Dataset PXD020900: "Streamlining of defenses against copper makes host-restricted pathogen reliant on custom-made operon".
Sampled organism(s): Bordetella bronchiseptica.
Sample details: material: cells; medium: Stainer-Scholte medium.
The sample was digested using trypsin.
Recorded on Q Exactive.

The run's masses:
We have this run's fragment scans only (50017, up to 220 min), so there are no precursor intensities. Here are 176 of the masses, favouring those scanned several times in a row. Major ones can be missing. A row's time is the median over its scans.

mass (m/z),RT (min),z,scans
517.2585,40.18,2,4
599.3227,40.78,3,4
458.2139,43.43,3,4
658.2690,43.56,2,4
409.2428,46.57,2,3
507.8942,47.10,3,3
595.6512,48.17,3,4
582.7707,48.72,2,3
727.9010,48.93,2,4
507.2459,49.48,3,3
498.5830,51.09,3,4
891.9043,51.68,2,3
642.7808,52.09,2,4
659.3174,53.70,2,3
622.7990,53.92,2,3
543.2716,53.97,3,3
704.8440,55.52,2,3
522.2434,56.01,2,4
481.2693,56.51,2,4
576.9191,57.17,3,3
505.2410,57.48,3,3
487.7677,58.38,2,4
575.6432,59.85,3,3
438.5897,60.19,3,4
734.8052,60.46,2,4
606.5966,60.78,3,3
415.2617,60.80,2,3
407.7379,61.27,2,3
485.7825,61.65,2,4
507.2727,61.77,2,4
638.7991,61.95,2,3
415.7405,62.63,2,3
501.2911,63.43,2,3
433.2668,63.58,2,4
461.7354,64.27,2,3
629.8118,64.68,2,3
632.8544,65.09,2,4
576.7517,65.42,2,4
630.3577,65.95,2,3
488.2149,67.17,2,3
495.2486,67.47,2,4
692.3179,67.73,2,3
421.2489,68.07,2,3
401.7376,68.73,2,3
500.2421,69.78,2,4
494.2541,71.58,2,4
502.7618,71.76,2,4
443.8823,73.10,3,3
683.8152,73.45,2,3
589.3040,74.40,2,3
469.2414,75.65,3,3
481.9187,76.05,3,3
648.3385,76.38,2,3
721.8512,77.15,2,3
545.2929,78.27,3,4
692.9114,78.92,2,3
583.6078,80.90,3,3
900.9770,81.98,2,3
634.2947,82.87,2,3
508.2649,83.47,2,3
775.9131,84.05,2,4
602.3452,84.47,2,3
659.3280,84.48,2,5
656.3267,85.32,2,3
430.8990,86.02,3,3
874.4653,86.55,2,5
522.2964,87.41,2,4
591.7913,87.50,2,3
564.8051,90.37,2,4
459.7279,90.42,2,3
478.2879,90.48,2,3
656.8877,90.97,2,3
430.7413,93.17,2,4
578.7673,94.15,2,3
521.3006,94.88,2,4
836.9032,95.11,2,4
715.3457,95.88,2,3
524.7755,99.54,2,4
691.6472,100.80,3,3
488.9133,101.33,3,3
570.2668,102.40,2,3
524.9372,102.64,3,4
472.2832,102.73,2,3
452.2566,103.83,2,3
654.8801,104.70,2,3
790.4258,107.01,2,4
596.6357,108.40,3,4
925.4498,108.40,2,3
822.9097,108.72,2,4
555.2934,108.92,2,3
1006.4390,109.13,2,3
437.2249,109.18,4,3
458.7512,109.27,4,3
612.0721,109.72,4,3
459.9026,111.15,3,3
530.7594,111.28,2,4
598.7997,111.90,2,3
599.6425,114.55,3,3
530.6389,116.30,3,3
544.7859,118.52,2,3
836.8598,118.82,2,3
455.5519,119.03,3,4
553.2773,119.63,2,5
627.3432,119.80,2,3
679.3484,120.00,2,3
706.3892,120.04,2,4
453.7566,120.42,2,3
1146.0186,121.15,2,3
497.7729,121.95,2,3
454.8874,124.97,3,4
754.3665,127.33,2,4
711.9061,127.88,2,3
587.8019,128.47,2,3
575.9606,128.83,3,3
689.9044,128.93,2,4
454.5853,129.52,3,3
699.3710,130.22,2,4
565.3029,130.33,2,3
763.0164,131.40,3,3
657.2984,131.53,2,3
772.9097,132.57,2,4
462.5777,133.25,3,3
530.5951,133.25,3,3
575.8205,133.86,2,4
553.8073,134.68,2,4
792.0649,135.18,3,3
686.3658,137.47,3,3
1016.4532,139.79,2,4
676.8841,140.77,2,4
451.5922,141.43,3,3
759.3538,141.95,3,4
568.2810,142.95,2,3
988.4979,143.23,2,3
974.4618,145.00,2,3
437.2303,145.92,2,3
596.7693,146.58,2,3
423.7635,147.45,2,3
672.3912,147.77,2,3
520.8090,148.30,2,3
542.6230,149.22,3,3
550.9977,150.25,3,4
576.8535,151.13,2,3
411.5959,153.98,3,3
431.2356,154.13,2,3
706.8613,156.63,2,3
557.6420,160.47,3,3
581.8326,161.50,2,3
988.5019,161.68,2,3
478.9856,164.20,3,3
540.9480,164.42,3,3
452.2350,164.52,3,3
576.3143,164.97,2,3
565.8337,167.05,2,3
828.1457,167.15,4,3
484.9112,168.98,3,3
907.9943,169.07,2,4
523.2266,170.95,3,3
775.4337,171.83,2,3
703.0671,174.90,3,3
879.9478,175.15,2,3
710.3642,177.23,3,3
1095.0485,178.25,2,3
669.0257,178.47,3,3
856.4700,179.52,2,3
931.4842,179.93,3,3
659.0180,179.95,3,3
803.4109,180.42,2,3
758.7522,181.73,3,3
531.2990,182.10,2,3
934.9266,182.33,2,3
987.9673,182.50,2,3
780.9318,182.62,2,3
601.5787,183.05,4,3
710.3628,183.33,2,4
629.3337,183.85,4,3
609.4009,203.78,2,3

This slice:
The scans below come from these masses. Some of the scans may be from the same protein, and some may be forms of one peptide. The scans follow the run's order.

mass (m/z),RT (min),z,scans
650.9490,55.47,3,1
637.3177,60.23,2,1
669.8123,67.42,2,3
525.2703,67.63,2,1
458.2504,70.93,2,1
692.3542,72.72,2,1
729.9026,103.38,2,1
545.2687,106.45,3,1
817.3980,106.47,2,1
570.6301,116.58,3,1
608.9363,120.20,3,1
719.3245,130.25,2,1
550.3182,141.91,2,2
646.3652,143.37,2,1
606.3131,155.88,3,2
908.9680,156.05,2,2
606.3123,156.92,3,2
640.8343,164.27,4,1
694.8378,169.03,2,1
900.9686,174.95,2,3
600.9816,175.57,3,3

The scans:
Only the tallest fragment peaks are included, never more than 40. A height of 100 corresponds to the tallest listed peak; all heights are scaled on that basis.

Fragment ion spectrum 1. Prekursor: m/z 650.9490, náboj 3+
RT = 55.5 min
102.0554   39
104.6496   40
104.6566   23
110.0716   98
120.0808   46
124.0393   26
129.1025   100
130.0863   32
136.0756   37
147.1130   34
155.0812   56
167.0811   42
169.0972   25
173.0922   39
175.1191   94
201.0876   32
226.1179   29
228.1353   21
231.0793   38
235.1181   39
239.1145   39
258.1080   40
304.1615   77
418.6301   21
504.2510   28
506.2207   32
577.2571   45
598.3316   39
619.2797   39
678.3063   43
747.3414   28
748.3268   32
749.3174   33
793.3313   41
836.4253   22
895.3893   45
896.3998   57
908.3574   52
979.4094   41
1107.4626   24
Identified fragments:
m/z 175.12: y1 +R
m/z 304.16: y2 +E
m/z 506.22: y4 +SD
m/z 577.26: y5 +A
m/z 678.31: y6 +T
m/z 793.33: y7 +D
m/z 908.36: y8 +D
m/z 1107.46: y11 +GAA
m/z 169.10: b2 +AP
m/z 504.25: b5 +HTP
m/z 747.34: b8 +GDA
m/z 226.12: int(APG)
m/z 102.06: imm. E
m/z 110.07: imm. H
Best candidate: APHTPGDAPGAADDTASDER
Probability correct: 99%
Alternative assignments: none
Further peaks fit a co-eluting peptide: AEGM(ox)FEDNNTR, 2+, precursor 650.27. Ions: b2 201.09, b3 258.11, y5 619.28, y6 748.33, y7 895.39

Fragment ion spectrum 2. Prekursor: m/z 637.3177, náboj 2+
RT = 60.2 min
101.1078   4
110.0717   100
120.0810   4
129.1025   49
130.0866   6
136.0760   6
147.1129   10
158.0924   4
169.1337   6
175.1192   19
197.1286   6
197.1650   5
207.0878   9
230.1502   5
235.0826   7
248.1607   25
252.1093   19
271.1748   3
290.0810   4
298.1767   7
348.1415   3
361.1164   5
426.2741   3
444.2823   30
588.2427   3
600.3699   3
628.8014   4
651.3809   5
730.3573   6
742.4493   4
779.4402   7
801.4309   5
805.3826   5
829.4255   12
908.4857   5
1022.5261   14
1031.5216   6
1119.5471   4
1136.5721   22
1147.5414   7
Identified fragments:
m/z 175.12: y1 +R
m/z 651.38: y5
m/z 779.44: y6 +Q
m/z 908.49: y7 +E
m/z 1022.53: y8 +N
m/z 1136.57: y9 +N
m/z 252.11: b2 +HN
m/z 158.09: y1-NH3
m/z 271.17: y2-NH3
m/z 1119.55: y9-NH3
m/z 235.08: b2-NH3
m/z 348.14: b3-H2O
m/z 628.80: parent-NH3++
m/z 110.07: imm. H
m/z 136.08: imm. Y
Best candidate: HNNEQSYLLR
Probability correct: 99%
Alternative assignments: none
Further peaks fit a co-eluting peptide: KIC(cam)EAAGVPVTK, 2+, precursor 636.85. Ions: y1 147.11, y2 248.16, y4 444.28, y6 600.37, b7 730.36, y8 742.45, b8 829.43, y10 1031.52

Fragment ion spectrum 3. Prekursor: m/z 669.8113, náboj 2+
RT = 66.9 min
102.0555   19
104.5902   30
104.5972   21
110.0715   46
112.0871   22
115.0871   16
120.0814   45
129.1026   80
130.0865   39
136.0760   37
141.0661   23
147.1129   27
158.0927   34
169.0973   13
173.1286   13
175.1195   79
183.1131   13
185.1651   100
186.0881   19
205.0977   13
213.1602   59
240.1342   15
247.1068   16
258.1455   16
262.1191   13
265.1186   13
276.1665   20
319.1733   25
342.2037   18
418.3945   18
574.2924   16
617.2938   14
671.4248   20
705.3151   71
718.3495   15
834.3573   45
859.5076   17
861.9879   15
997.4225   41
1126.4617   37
Identified fragments:
m/z 175.12: y1 +R
m/z 276.17: y2 +T
m/z 705.32: y7
m/z 834.36: y8 +E
m/z 997.42: y9 +Y
m/z 1126.46: y10 +E
m/z 213.16: b2 +LV
m/z 342.20: b3 +E
m/z 158.09: y1-NH3
m/z 185.17: a2
m/z 102.06: imm. E
m/z 112.09: imm. R-NH3
m/z 136.08: imm. Y
Best candidate: LVEYEGGGEETR
Probability correct: 99%
Alternative assignments: none

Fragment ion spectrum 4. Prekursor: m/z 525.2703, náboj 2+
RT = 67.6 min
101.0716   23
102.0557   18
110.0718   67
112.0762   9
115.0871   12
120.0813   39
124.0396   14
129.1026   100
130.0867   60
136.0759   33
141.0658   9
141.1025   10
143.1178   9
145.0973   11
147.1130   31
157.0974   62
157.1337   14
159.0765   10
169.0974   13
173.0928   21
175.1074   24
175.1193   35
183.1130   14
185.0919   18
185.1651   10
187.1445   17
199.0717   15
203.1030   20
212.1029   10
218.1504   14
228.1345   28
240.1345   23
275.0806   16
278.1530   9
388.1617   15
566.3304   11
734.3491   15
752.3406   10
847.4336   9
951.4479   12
Identified fragments:
m/z 218.15: y2 +KA
m/z 734.35: y6
m/z 847.43: y7 +I
m/z 203.10: b2 +TT
m/z 185.09: b2-H2O
m/z 175.11: a2
m/z 102.06: imm. E
Best candidate: TTIC(cam)NIEKA
Probability correct: 90%
Alternative assignments: none

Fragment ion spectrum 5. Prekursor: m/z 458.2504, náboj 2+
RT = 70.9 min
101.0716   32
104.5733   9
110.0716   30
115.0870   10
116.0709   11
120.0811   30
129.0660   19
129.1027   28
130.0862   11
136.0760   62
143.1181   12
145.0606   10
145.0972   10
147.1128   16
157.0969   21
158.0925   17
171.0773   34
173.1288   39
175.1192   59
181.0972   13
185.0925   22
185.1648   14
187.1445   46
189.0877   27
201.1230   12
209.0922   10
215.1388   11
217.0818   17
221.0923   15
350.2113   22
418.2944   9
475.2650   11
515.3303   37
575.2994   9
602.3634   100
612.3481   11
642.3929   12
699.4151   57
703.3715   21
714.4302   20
Identified fragments:
m/z 175.12: y1 +R
m/z 515.33: y5
m/z 602.36: y6 +S
m/z 699.42: y7 +P
m/z 350.21: y7++
m/z 217.08: b2 +TD
m/z 158.09: y1-NH3
m/z 189.09: a2
Best candidate: TDPSGGIIR
Probability correct: 98%
Alternative assignments: none

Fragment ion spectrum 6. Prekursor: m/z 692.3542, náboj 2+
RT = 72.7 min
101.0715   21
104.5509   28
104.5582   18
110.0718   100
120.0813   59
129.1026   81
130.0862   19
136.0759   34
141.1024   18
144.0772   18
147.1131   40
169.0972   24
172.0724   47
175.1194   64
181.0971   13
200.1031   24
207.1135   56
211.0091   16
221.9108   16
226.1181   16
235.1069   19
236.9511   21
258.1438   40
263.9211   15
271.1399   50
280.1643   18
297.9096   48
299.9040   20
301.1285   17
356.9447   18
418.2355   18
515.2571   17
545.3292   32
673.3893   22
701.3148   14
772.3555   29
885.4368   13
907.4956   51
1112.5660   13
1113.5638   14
Identified fragments:
m/z 147.11: y1 +K
m/z 515.26: y5
m/z 701.31: y7 +AD
m/z 772.36: y8 +A
m/z 885.44: y9 +L
m/z 1112.57: y11 +NL
m/z 172.07: b2 +NG
m/z 271.14: b3 +V
m/z 129.10: y1-H2O
m/z 130.09: y1-NH3
m/z 144.08: a2
m/z 110.07: imm. H
m/z 1113.56: y11 13C
Best candidate: NGVNLLAADGSHSK selected as M+1
Probability correct: 98%
Alternative assignments: none

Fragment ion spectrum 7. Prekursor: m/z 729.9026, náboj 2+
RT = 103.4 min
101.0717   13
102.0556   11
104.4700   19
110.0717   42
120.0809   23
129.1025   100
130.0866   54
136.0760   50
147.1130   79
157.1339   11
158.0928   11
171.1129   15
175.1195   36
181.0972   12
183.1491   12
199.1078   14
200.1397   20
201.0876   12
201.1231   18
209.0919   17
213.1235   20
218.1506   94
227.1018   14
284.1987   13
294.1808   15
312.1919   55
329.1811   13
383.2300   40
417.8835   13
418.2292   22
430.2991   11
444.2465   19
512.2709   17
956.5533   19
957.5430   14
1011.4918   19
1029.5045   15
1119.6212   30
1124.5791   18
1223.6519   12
Identified fragments:
m/z 147.11: y1 +K
m/z 218.15: y2 +A
m/z 430.30: y4 +LV
m/z 956.55: y9
m/z 1119.62: y10 +Y
m/z 227.10: b2 +EP
m/z 1029.50: b9
m/z 129.10: y1-H2O
m/z 130.09: y1-NH3
m/z 200.14: y2-H2O
m/z 201.12: y2-NH3
m/z 209.09: b2-H2O
m/z 1011.49: b9-H2O
m/z 1124.58: b10-H2O
m/z 1223.65: b11-H2O
m/z 102.06: a1
m/z 199.11: a2
m/z 312.19: a3
m/z 171.11: int(VA)
m/z 284.20: int(LVA)
m/z 136.08: imm. Y
Best candidate: EPIYGTRPDLVAK
Probability correct: 99%
Alternative assignments: none

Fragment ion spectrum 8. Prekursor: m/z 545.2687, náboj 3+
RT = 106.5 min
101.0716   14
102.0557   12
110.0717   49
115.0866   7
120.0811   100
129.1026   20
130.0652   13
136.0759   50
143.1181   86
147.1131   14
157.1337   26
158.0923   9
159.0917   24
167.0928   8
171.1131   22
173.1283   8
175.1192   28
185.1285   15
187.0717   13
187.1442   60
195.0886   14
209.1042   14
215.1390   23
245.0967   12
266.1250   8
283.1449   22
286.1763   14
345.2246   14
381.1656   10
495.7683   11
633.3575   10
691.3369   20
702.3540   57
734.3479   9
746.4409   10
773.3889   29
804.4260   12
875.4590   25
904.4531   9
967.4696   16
Identified fragments:
m/z 175.12: y1 +R
m/z 702.35: y6
m/z 773.39: y7 +A
m/z 967.47: y9 +GH
m/z 171.11: b2 +AV
m/z 158.09: y1-NH3
m/z 143.12: a2
m/z 167.09: int(GH-CO)
m/z 195.09: int(GH)
m/z 209.10: int(HA)
m/z 266.13: int(GHA)
m/z 381.17: int(WGH)
m/z 101.07: imm. Q
m/z 110.07: imm. H
m/z 120.08: imm. F
m/z 136.08: imm. Y
m/z 159.09: imm. W
Best candidate: AVFYWGHAPNSQTR
Probability correct: 90%
Alternative assignments: none

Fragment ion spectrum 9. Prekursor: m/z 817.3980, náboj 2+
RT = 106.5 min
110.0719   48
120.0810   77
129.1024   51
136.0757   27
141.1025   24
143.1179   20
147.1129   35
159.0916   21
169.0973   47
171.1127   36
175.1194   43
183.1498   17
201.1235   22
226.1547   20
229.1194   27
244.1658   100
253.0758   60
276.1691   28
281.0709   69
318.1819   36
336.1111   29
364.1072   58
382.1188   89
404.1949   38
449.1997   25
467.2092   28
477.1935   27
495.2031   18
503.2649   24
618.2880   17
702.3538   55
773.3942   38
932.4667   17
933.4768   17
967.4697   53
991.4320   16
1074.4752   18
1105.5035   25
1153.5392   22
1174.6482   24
Same neutral mass as scan 8, in a different charge state and at about the same time. The peaks in common include scan 8's b2, y1, y6, y7 and y9.
Identified fragments:
m/z 175.12: y1 +R
m/z 276.17: y2 +T
m/z 702.35: y6
m/z 773.39: y7 +A
m/z 967.47: y9 +GH
m/z 1153.54: y10 +W
m/z 171.11: b2 +AV
m/z 318.18: b3 +F
m/z 143.12: a2
m/z 110.07: imm. H
m/z 120.08: imm. F
m/z 136.08: imm. Y
m/z 159.09: imm. W
Best candidate: AVFYWGHAPNSQTR
Probability correct: 99%
Alternative assignments: none

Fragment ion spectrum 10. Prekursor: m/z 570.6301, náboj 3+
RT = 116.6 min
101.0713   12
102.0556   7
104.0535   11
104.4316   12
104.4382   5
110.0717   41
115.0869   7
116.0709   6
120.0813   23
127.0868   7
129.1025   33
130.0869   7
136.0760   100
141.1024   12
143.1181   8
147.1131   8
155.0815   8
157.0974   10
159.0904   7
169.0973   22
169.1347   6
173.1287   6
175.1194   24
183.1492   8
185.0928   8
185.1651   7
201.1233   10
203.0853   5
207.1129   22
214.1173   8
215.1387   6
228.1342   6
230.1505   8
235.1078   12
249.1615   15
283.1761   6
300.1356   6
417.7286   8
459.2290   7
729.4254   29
Identified fragments:
m/z 175.12: y1 +R
m/z 729.43: y7
m/z 235.11: b2 +YA
m/z 207.11: a2
m/z 283.18: int(KPG)
m/z 300.14: int(PAM)
m/z 104.05: imm. M
m/z 136.08: imm. Y
Best candidate: YASPAMMTKPGITVSR
Probability correct: 45%
Alternative assignments: none

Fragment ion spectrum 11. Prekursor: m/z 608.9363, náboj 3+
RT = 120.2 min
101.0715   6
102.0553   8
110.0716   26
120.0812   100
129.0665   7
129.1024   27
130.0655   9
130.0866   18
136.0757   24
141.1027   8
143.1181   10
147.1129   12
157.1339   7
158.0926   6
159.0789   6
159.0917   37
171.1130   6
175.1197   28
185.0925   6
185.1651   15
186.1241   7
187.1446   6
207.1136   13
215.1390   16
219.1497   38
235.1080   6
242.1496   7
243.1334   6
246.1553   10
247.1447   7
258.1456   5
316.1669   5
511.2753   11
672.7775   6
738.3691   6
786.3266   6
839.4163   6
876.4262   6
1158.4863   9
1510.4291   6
Identified fragments:
m/z 175.12: y1 +R
m/z 246.16: y2 +A
m/z 511.28: y4 +HQ
m/z 786.33: y6 +C(cam)D
m/z 1158.49: y10
m/z 672.78: y11++ +W
m/z 247.14: b2 +FV
m/z 158.09: y1-NH3
m/z 316.17: b3-H2O
m/z 219.15: a2
m/z 207.11: int(SF-CO)
m/z 235.11: int(SF)
m/z 101.07: imm. Q
m/z 110.07: imm. H
m/z 120.08: imm. F
m/z 159.09: imm. W
Best candidate: FVSFWGSNNC(cam)DHQAR
Probability correct: 99%
Alternative assignments: none

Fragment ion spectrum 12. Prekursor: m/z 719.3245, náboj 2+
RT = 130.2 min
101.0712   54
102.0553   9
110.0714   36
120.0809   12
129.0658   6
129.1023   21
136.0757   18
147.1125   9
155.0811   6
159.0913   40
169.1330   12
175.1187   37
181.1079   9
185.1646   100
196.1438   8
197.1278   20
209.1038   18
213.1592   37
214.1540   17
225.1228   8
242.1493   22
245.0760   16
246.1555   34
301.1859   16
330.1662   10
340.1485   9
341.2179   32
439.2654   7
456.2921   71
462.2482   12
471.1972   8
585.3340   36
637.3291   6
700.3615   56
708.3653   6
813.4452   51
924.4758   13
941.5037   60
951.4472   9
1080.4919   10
Identified fragments:
m/z 175.12: y1 +R
m/z 246.16: y2 +A
m/z 637.33: y5 +YID
m/z 708.37: y6 +A
m/z 951.45: y8 +DQ
m/z 1080.49: y9 +E
m/z 101.07: imm. Q
m/z 102.06: imm. E
m/z 136.08: imm. Y
m/z 159.09: imm. W
Best candidate: NGWEDQAYIDAR
Probability correct: 99%
Alternative assignments: none

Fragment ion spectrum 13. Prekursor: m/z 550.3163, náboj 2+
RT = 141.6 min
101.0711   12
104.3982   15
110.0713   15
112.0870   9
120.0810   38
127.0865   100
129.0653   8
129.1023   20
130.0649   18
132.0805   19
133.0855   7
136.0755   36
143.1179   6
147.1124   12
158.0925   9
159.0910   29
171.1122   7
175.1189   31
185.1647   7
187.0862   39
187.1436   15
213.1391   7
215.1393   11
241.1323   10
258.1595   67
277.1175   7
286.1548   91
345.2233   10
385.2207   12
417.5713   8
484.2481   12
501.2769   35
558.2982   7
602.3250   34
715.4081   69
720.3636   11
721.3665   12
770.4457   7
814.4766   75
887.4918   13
Identified fragments:
m/z 175.12: y1 +R
m/z 501.28: y5
m/z 602.33: y6 +T
m/z 715.41: y7 +L
m/z 814.48: y8 +V
m/z 286.15: b2 +VW
m/z 385.22: b3 +V
m/z 158.09: y1-NH3
m/z 484.25: y5-NH3
m/z 258.16: a2
m/z 101.07: int(GA-CO)
m/z 129.07: int(GA)
m/z 187.14: int(LT-CO)
m/z 215.14: int(LT)
m/z 112.09: imm. R-NH3
m/z 159.09: imm. W
Best candidate: VWVLTPTGAR
Probability correct: 99%
Alternative assignments: none

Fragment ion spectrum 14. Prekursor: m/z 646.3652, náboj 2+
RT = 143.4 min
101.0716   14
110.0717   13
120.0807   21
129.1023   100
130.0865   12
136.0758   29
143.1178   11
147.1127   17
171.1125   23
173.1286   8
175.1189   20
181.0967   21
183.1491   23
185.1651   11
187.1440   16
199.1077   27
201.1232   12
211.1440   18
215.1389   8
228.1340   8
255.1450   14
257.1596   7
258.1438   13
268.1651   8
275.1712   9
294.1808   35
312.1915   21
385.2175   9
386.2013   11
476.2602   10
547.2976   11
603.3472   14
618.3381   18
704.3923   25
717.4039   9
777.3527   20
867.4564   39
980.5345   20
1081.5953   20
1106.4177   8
Identified fragments:
m/z 147.11: y1 +K
m/z 275.17: y2 +Q
m/z 603.35: y5 +SLQ
m/z 704.39: y6 +T
m/z 867.46: y7 +Y
m/z 980.53: y8 +L
m/z 1081.60: y9 +T
m/z 211.14: b2 +LP
m/z 312.19: b3 +T
m/z 129.10: y1-H2O
m/z 130.09: y1-NH3
m/z 257.16: y2-H2O
m/z 258.14: y2-NH3
m/z 385.22: y3-H2O
m/z 386.20: y3-NH3
m/z 294.18: b3-H2O
m/z 183.15: a2
m/z 171.11: int(PT-CO)
m/z 173.13: int(SL-CO)
m/z 181.10: int(PT-H2O)
m/z 187.14: int(TL-CO)
m/z 199.11: int(PT)
m/z 201.12: int(SL)
m/z 215.14: int(TL)
m/z 101.07: imm. Q
m/z 136.08: imm. Y
Best candidate: LPTLYTSLQQK
Probability correct: 99%
Alternative assignments: none

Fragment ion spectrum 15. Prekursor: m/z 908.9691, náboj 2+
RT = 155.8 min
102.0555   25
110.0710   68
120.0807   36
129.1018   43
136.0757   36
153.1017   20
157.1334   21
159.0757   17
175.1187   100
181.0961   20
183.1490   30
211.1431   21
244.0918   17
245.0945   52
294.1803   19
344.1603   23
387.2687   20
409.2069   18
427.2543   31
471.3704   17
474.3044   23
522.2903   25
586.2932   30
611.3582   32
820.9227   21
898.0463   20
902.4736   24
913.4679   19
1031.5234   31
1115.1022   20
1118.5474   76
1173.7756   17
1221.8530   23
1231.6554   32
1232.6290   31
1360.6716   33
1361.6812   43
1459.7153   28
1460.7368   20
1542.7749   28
Identified fragments:
m/z 175.12: y1 +R
m/z 387.27: y3 +LV
m/z 474.30: y4 +S
m/z 611.36: y5 +H
m/z 902.47: y7 +QY
m/z 1031.52: y8 +E
m/z 1118.55: y9 +S
m/z 1231.66: y10 +L
m/z 1360.67: y11 +E
m/z 211.14: b2 +LP
m/z 586.29: b5 +M(ox)VE
m/z 1542.77: y13-CH4SO
m/z 294.18: b3-CH4SO
m/z 522.29: b5-CH4SO
m/z 183.15: a2
m/z 245.09: int(PM(ox))
m/z 344.16: int(PM(ox)V)
m/z 102.06: imm. E
m/z 110.07: imm. H
m/z 136.08: imm. Y
m/z 1361.68: y11 13C
Best candidate: LPM(ox)VELSEQYHSLVR
Probability correct: 99%
Alternative assignments: none

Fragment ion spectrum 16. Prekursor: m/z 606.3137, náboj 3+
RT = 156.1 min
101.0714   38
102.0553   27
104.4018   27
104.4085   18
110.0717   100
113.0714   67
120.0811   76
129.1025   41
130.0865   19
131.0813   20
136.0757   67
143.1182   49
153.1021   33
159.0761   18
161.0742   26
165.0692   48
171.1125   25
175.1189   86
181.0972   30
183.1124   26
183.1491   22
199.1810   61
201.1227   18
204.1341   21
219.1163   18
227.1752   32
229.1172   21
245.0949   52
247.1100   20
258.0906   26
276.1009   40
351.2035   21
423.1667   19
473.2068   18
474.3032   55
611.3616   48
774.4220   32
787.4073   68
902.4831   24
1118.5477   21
The same neutral mass as scan 15, at another charge and at about the same time. Shared peaks include that scan's y1, y4, y5, y7 and y9.
Identified fragments:
m/z 175.12: y1 +R
m/z 474.30: y4 +SLV
m/z 611.36: y5 +H
m/z 774.42: y6 +Y
m/z 902.48: y7 +Q
m/z 1118.55: y9 +SE
m/z 183.15: a2
m/z 473.21: int(PM(ox)VE)
m/z 101.07: imm. Q
m/z 102.06: imm. E
m/z 110.07: imm. H
m/z 136.08: imm. Y
Best candidate: LPM(ox)VELSEQYHSLVR
Probability correct: 90%
Alternative assignments: none

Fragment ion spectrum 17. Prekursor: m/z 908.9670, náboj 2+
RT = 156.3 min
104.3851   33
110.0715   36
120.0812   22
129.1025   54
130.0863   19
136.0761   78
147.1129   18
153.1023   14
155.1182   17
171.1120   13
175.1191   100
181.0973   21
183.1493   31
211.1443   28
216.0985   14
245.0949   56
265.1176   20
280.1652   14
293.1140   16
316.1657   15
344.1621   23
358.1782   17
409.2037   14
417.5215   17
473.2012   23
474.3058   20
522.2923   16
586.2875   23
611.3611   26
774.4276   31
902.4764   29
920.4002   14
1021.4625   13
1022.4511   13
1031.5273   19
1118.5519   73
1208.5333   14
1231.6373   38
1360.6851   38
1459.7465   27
The same neutral mass as scan 16, at another charge and at about the same time. The peaks in common include scan 16's y1, y4, y5, y6, y7 and y9.
Identified fragments:
m/z 175.12: y1 +R
m/z 474.31: y4 +SLV
m/z 611.36: y5 +H
m/z 774.43: y6 +Y
m/z 902.48: y7 +Q
m/z 1031.53: y8 +E
m/z 1118.55: y9 +S
m/z 1231.64: y10 +L
m/z 1360.69: y11 +E
m/z 1459.75: y12 +V
m/z 211.14: b2 +LP
m/z 358.18: b3 +M(ox)
m/z 586.29: b5 +VE
m/z 522.29: b5-CH4SO
m/z 183.15: a2
m/z 245.09: int(PM(ox))
m/z 344.16: int(PM(ox)V)
m/z 110.07: imm. H
m/z 136.08: imm. Y
Best candidate: LPM(ox)VELSEQYHSLVR
Probability correct: 99%
Alternative assignments: none

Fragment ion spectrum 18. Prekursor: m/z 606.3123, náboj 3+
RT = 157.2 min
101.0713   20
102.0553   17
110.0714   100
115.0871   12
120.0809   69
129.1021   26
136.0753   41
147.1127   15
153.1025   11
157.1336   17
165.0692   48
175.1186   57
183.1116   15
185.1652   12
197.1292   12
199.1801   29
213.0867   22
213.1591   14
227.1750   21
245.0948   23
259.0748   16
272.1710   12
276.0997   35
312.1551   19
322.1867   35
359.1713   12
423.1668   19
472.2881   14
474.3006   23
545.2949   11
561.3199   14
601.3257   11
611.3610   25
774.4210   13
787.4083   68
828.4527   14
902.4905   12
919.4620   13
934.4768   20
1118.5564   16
Same precursor as scan 16. The peaks in common include that scan's y1, y4, y5, y6, y7 and y9.
Identified fragments:
m/z 175.12: y1 +R
m/z 474.30: y4 +SLV
m/z 611.36: y5 +H
m/z 774.42: y6 +Y
m/z 902.49: y7 +Q
m/z 1118.56: y9 +SE
m/z 101.07: imm. Q
m/z 102.06: imm. E
m/z 110.07: imm. H
m/z 136.08: imm. Y
Best candidate: LPM(ox)VELSEQYHSLVR
Probability correct: 90%
Alternative assignments: none
Further peaks fit a co-eluting peptide: ALHILNSGPPDVMNHNLETVPR, 4+, precursor 606.82. Ions: y2 272.17, b3 322.19, y4 472.29, y5 601.33, y7 828.45

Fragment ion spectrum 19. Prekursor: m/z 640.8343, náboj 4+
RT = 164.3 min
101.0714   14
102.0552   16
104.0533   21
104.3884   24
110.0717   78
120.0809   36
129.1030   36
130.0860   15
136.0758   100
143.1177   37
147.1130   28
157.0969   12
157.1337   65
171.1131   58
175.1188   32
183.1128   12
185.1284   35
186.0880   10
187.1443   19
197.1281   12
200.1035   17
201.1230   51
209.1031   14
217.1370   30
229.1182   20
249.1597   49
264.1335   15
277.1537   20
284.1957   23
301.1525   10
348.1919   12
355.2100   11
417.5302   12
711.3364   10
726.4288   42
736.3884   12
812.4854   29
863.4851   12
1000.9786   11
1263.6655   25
Identified fragments:
m/z 147.11: y1 +K
m/z 355.21: y3 +HA
m/z 736.39: y6 +HML
m/z 1263.67: y11
m/z 1000.98: y19++
m/z 171.11: b2 +VA
m/z 284.20: b3 +L
m/z 129.10: y1-H2O
m/z 130.09: y1-NH3
m/z 201.12: y2-NH3
m/z 143.12: a2
m/z 157.13: int(AL-CO)
m/z 185.13: int(AL)
m/z 186.09: int(NA)
m/z 197.13: int(PV)
m/z 209.10: int(AH)
m/z 249.16: int(LY-CO)
m/z 277.15: int(LY)
m/z 348.19: int(ALY)
m/z 102.06: imm. E
m/z 104.05: imm. M
m/z 110.07: imm. H
m/z 136.08: imm. Y
Best candidate: VALYIGSNAAEAHPVSMLHMLHAK
Probability correct: 90%
Alternative assignments: none

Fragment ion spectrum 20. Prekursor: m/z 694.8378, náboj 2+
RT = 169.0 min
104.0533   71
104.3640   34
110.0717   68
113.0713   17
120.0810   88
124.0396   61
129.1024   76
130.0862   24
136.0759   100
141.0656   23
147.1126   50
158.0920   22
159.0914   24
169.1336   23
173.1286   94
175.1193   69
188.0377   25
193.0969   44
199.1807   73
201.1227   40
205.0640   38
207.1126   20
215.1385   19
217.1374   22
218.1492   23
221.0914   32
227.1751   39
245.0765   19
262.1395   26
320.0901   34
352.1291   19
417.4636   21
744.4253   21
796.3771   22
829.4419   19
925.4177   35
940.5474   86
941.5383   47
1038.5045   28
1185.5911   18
Identified fragments:
m/z 175.12: y1 +R
m/z 744.43: y6
m/z 940.55: y8 +PV
m/z 205.06: b2 +GM(ox)
m/z 320.09: b3 +D
m/z 158.09: y1-NH3
m/z 141.07: b2-CH4SO
m/z 104.05: imm. M
Best candidate: GM(ox)DEPVVEDILR
Probability correct: 90%
Alternative assignments: none

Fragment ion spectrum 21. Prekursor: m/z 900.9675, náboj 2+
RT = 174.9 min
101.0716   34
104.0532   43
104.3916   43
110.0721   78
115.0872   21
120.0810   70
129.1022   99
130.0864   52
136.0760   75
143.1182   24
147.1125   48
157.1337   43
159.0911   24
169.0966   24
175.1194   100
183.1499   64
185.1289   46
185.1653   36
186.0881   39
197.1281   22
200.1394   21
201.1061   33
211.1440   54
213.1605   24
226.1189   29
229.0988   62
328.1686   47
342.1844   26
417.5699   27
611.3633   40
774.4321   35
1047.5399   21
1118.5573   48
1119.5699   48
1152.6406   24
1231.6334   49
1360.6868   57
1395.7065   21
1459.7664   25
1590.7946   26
Against scan 18, the neutral mass is about 15.99 Da lighter. Shared peaks include that scan's y1, y5, y6 and y9.
Identified fragments:
m/z 175.12: y1 +R
m/z 611.36: y5
m/z 774.43: y6 +Y
m/z 1118.56: y9 +SEQ
m/z 1231.63: y10 +L
m/z 1360.69: y11 +E
m/z 1459.77: y12 +V
m/z 1590.79: y13 +M
m/z 211.14: b2 +LP
m/z 342.18: b3 +M
m/z 183.15: a2
m/z 185.17: int(LV-CO)
m/z 201.11: int(PM-CO)
m/z 213.16: int(LV)
m/z 229.10: int(PM)
m/z 328.17: int(PMV)
m/z 101.07: imm. Q
m/z 104.05: imm. M
m/z 110.07: imm. H
m/z 136.08: imm. Y
m/z 1119.57: y9 13C
Best candidate: LPMVELSEQYHSLVR
Probability correct: 99%
Alternative assignments: none

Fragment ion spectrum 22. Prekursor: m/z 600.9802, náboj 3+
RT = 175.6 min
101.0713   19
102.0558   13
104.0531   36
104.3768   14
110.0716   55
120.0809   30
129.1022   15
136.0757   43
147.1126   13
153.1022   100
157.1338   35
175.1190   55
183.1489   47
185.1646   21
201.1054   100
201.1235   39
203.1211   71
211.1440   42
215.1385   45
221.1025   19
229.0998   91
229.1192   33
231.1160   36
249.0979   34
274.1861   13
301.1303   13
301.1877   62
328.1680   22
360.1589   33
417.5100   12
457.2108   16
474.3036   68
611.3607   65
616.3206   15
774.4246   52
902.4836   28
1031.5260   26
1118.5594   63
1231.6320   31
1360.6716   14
The same neutral mass as scan 21, in a different charge state. Shared peaks include scan 21's b2, y1, y5, y6, y9, y10 and y11.
Identified fragments:
m/z 175.12: y1 +R
m/z 274.19: y2 +V
m/z 474.30: y4 +SL
m/z 611.36: y5 +H
m/z 774.42: y6 +Y
m/z 902.48: y7 +Q
m/z 1031.53: y8 +E
m/z 1118.56: y9 +S
m/z 1231.63: y10 +L
m/z 616.32: y10++
m/z 1360.67: y11 +E
m/z 211.14: b2 +LP
m/z 183.15: a2
m/z 201.11: int(PM-CO)
m/z 201.12: int(LS)
m/z 203.12: int(MV-CO)
m/z 229.10: int(PM)
m/z 229.12: int(VE)
m/z 231.12: int(MV)
m/z 301.13: int(YH)
m/z 328.17: int(PMV)
m/z 360.16: int(MVE)
m/z 457.21: int(PMVE)
m/z 101.07: imm. Q
m/z 102.06: imm. E
m/z 104.05: imm. M
m/z 110.07: imm. H
m/z 136.08: imm. Y
Best candidate: LPMVELSEQYHSLVR
Probability correct: 99%
Alternative assignments: none

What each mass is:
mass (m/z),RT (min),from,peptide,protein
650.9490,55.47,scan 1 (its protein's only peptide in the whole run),APHTPGDAPGAADDTASDER,uppP (rests on one peptide)
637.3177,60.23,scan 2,HNNEQSYLLR,Molybdopterin oxidoreductase (A0ABR4RCN0)
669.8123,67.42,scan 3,LVEYEGGGEETR,Molybdopterin oxidoreductase (A0ABR4RCN0)
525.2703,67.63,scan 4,TTIC(cam)NIEKA,Molybdopterin oxidoreductase (A0ABR4RCN0)
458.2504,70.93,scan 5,TDPSGGIIR,Molybdopterin oxidoreductase (A0ABR4RCN0)
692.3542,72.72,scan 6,NGVNLLAADGSHSK selected as M+1,Molybdopterin oxidoreductase (A0ABR4RCN0)
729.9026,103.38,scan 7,EPIYGTRPDLVAK,Molybdopterin oxidoreductase (A0ABR4RCN0)
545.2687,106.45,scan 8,AVFYWGHAPNSQTR,Molybdopterin oxidoreductase (A0ABR4RCN0)
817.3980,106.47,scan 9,AVFYWGHAPNSQTR,Molybdopterin oxidoreductase (A0ABR4RCN0)
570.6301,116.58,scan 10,YASPAMMTKPGITVSR (only a guess),"Molybdopterin oxidoreductase (A0ABR4RCN0), if the peptide is right"
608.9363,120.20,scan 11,FVSFWGSNNC(cam)DHQAR,Molybdopterin oxidoreductase (A0ABR4RCN0)
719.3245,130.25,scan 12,NGWEDQAYIDAR,Molybdopterin oxidoreductase (A0ABR4RCN0)
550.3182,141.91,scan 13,VWVLTPTGAR,Molybdopterin oxidoreductase (A0ABR4RCN0)
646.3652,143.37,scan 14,LPTLYTSLQQK,Molybdopterin oxidoreductase (A0ABR4RCN0)
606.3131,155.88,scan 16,LPM(ox)VELSEQYHSLVR,4-hydroxy-tetrahydrodipicolinate synthase (A0ABR4R9T3)
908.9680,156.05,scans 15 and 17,LPM(ox)VELSEQYHSLVR,4-hydroxy-tetrahydrodipicolinate synthase (A0ABR4R9T3)
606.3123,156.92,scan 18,LPM(ox)VELSEQYHSLVR,4-hydroxy-tetrahydrodipicolinate synthase (A0ABR4R9T3)
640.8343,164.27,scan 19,VALYIGSNAAEAHPVSMLHMLHAK,Molybdopterin oxidoreductase (A0ABR4RCN0)
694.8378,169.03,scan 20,GM(ox)DEPVVEDILR,Molybdopterin oxidoreductase (A0ABR4RCN0)
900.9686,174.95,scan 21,LPMVELSEQYHSLVR,4-hydroxy-tetrahydrodipicolinate synthase (A0ABR4R9T3)
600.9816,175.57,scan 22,LPMVELSEQYHSLVR,4-hydroxy-tetrahydrodipicolinate synthase (A0ABR4R9T3)

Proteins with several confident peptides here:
- Scans 2, 3, 4, 5, 6, 7, 8, 9, 11, 12, 13, 14, 19 and 20: 13 peptides of Molybdopterin oxidoreductase (L490_1927, A0ABR4RCN0). These scans cover residues 183-192, 194-208, 239-262, 307-318, 486-499, 608-619, 715-728, 768-776, 808-820, 833-843, 862-873, 905-914 and 981-989 of its 989 residues. Scan 10 may belong here too.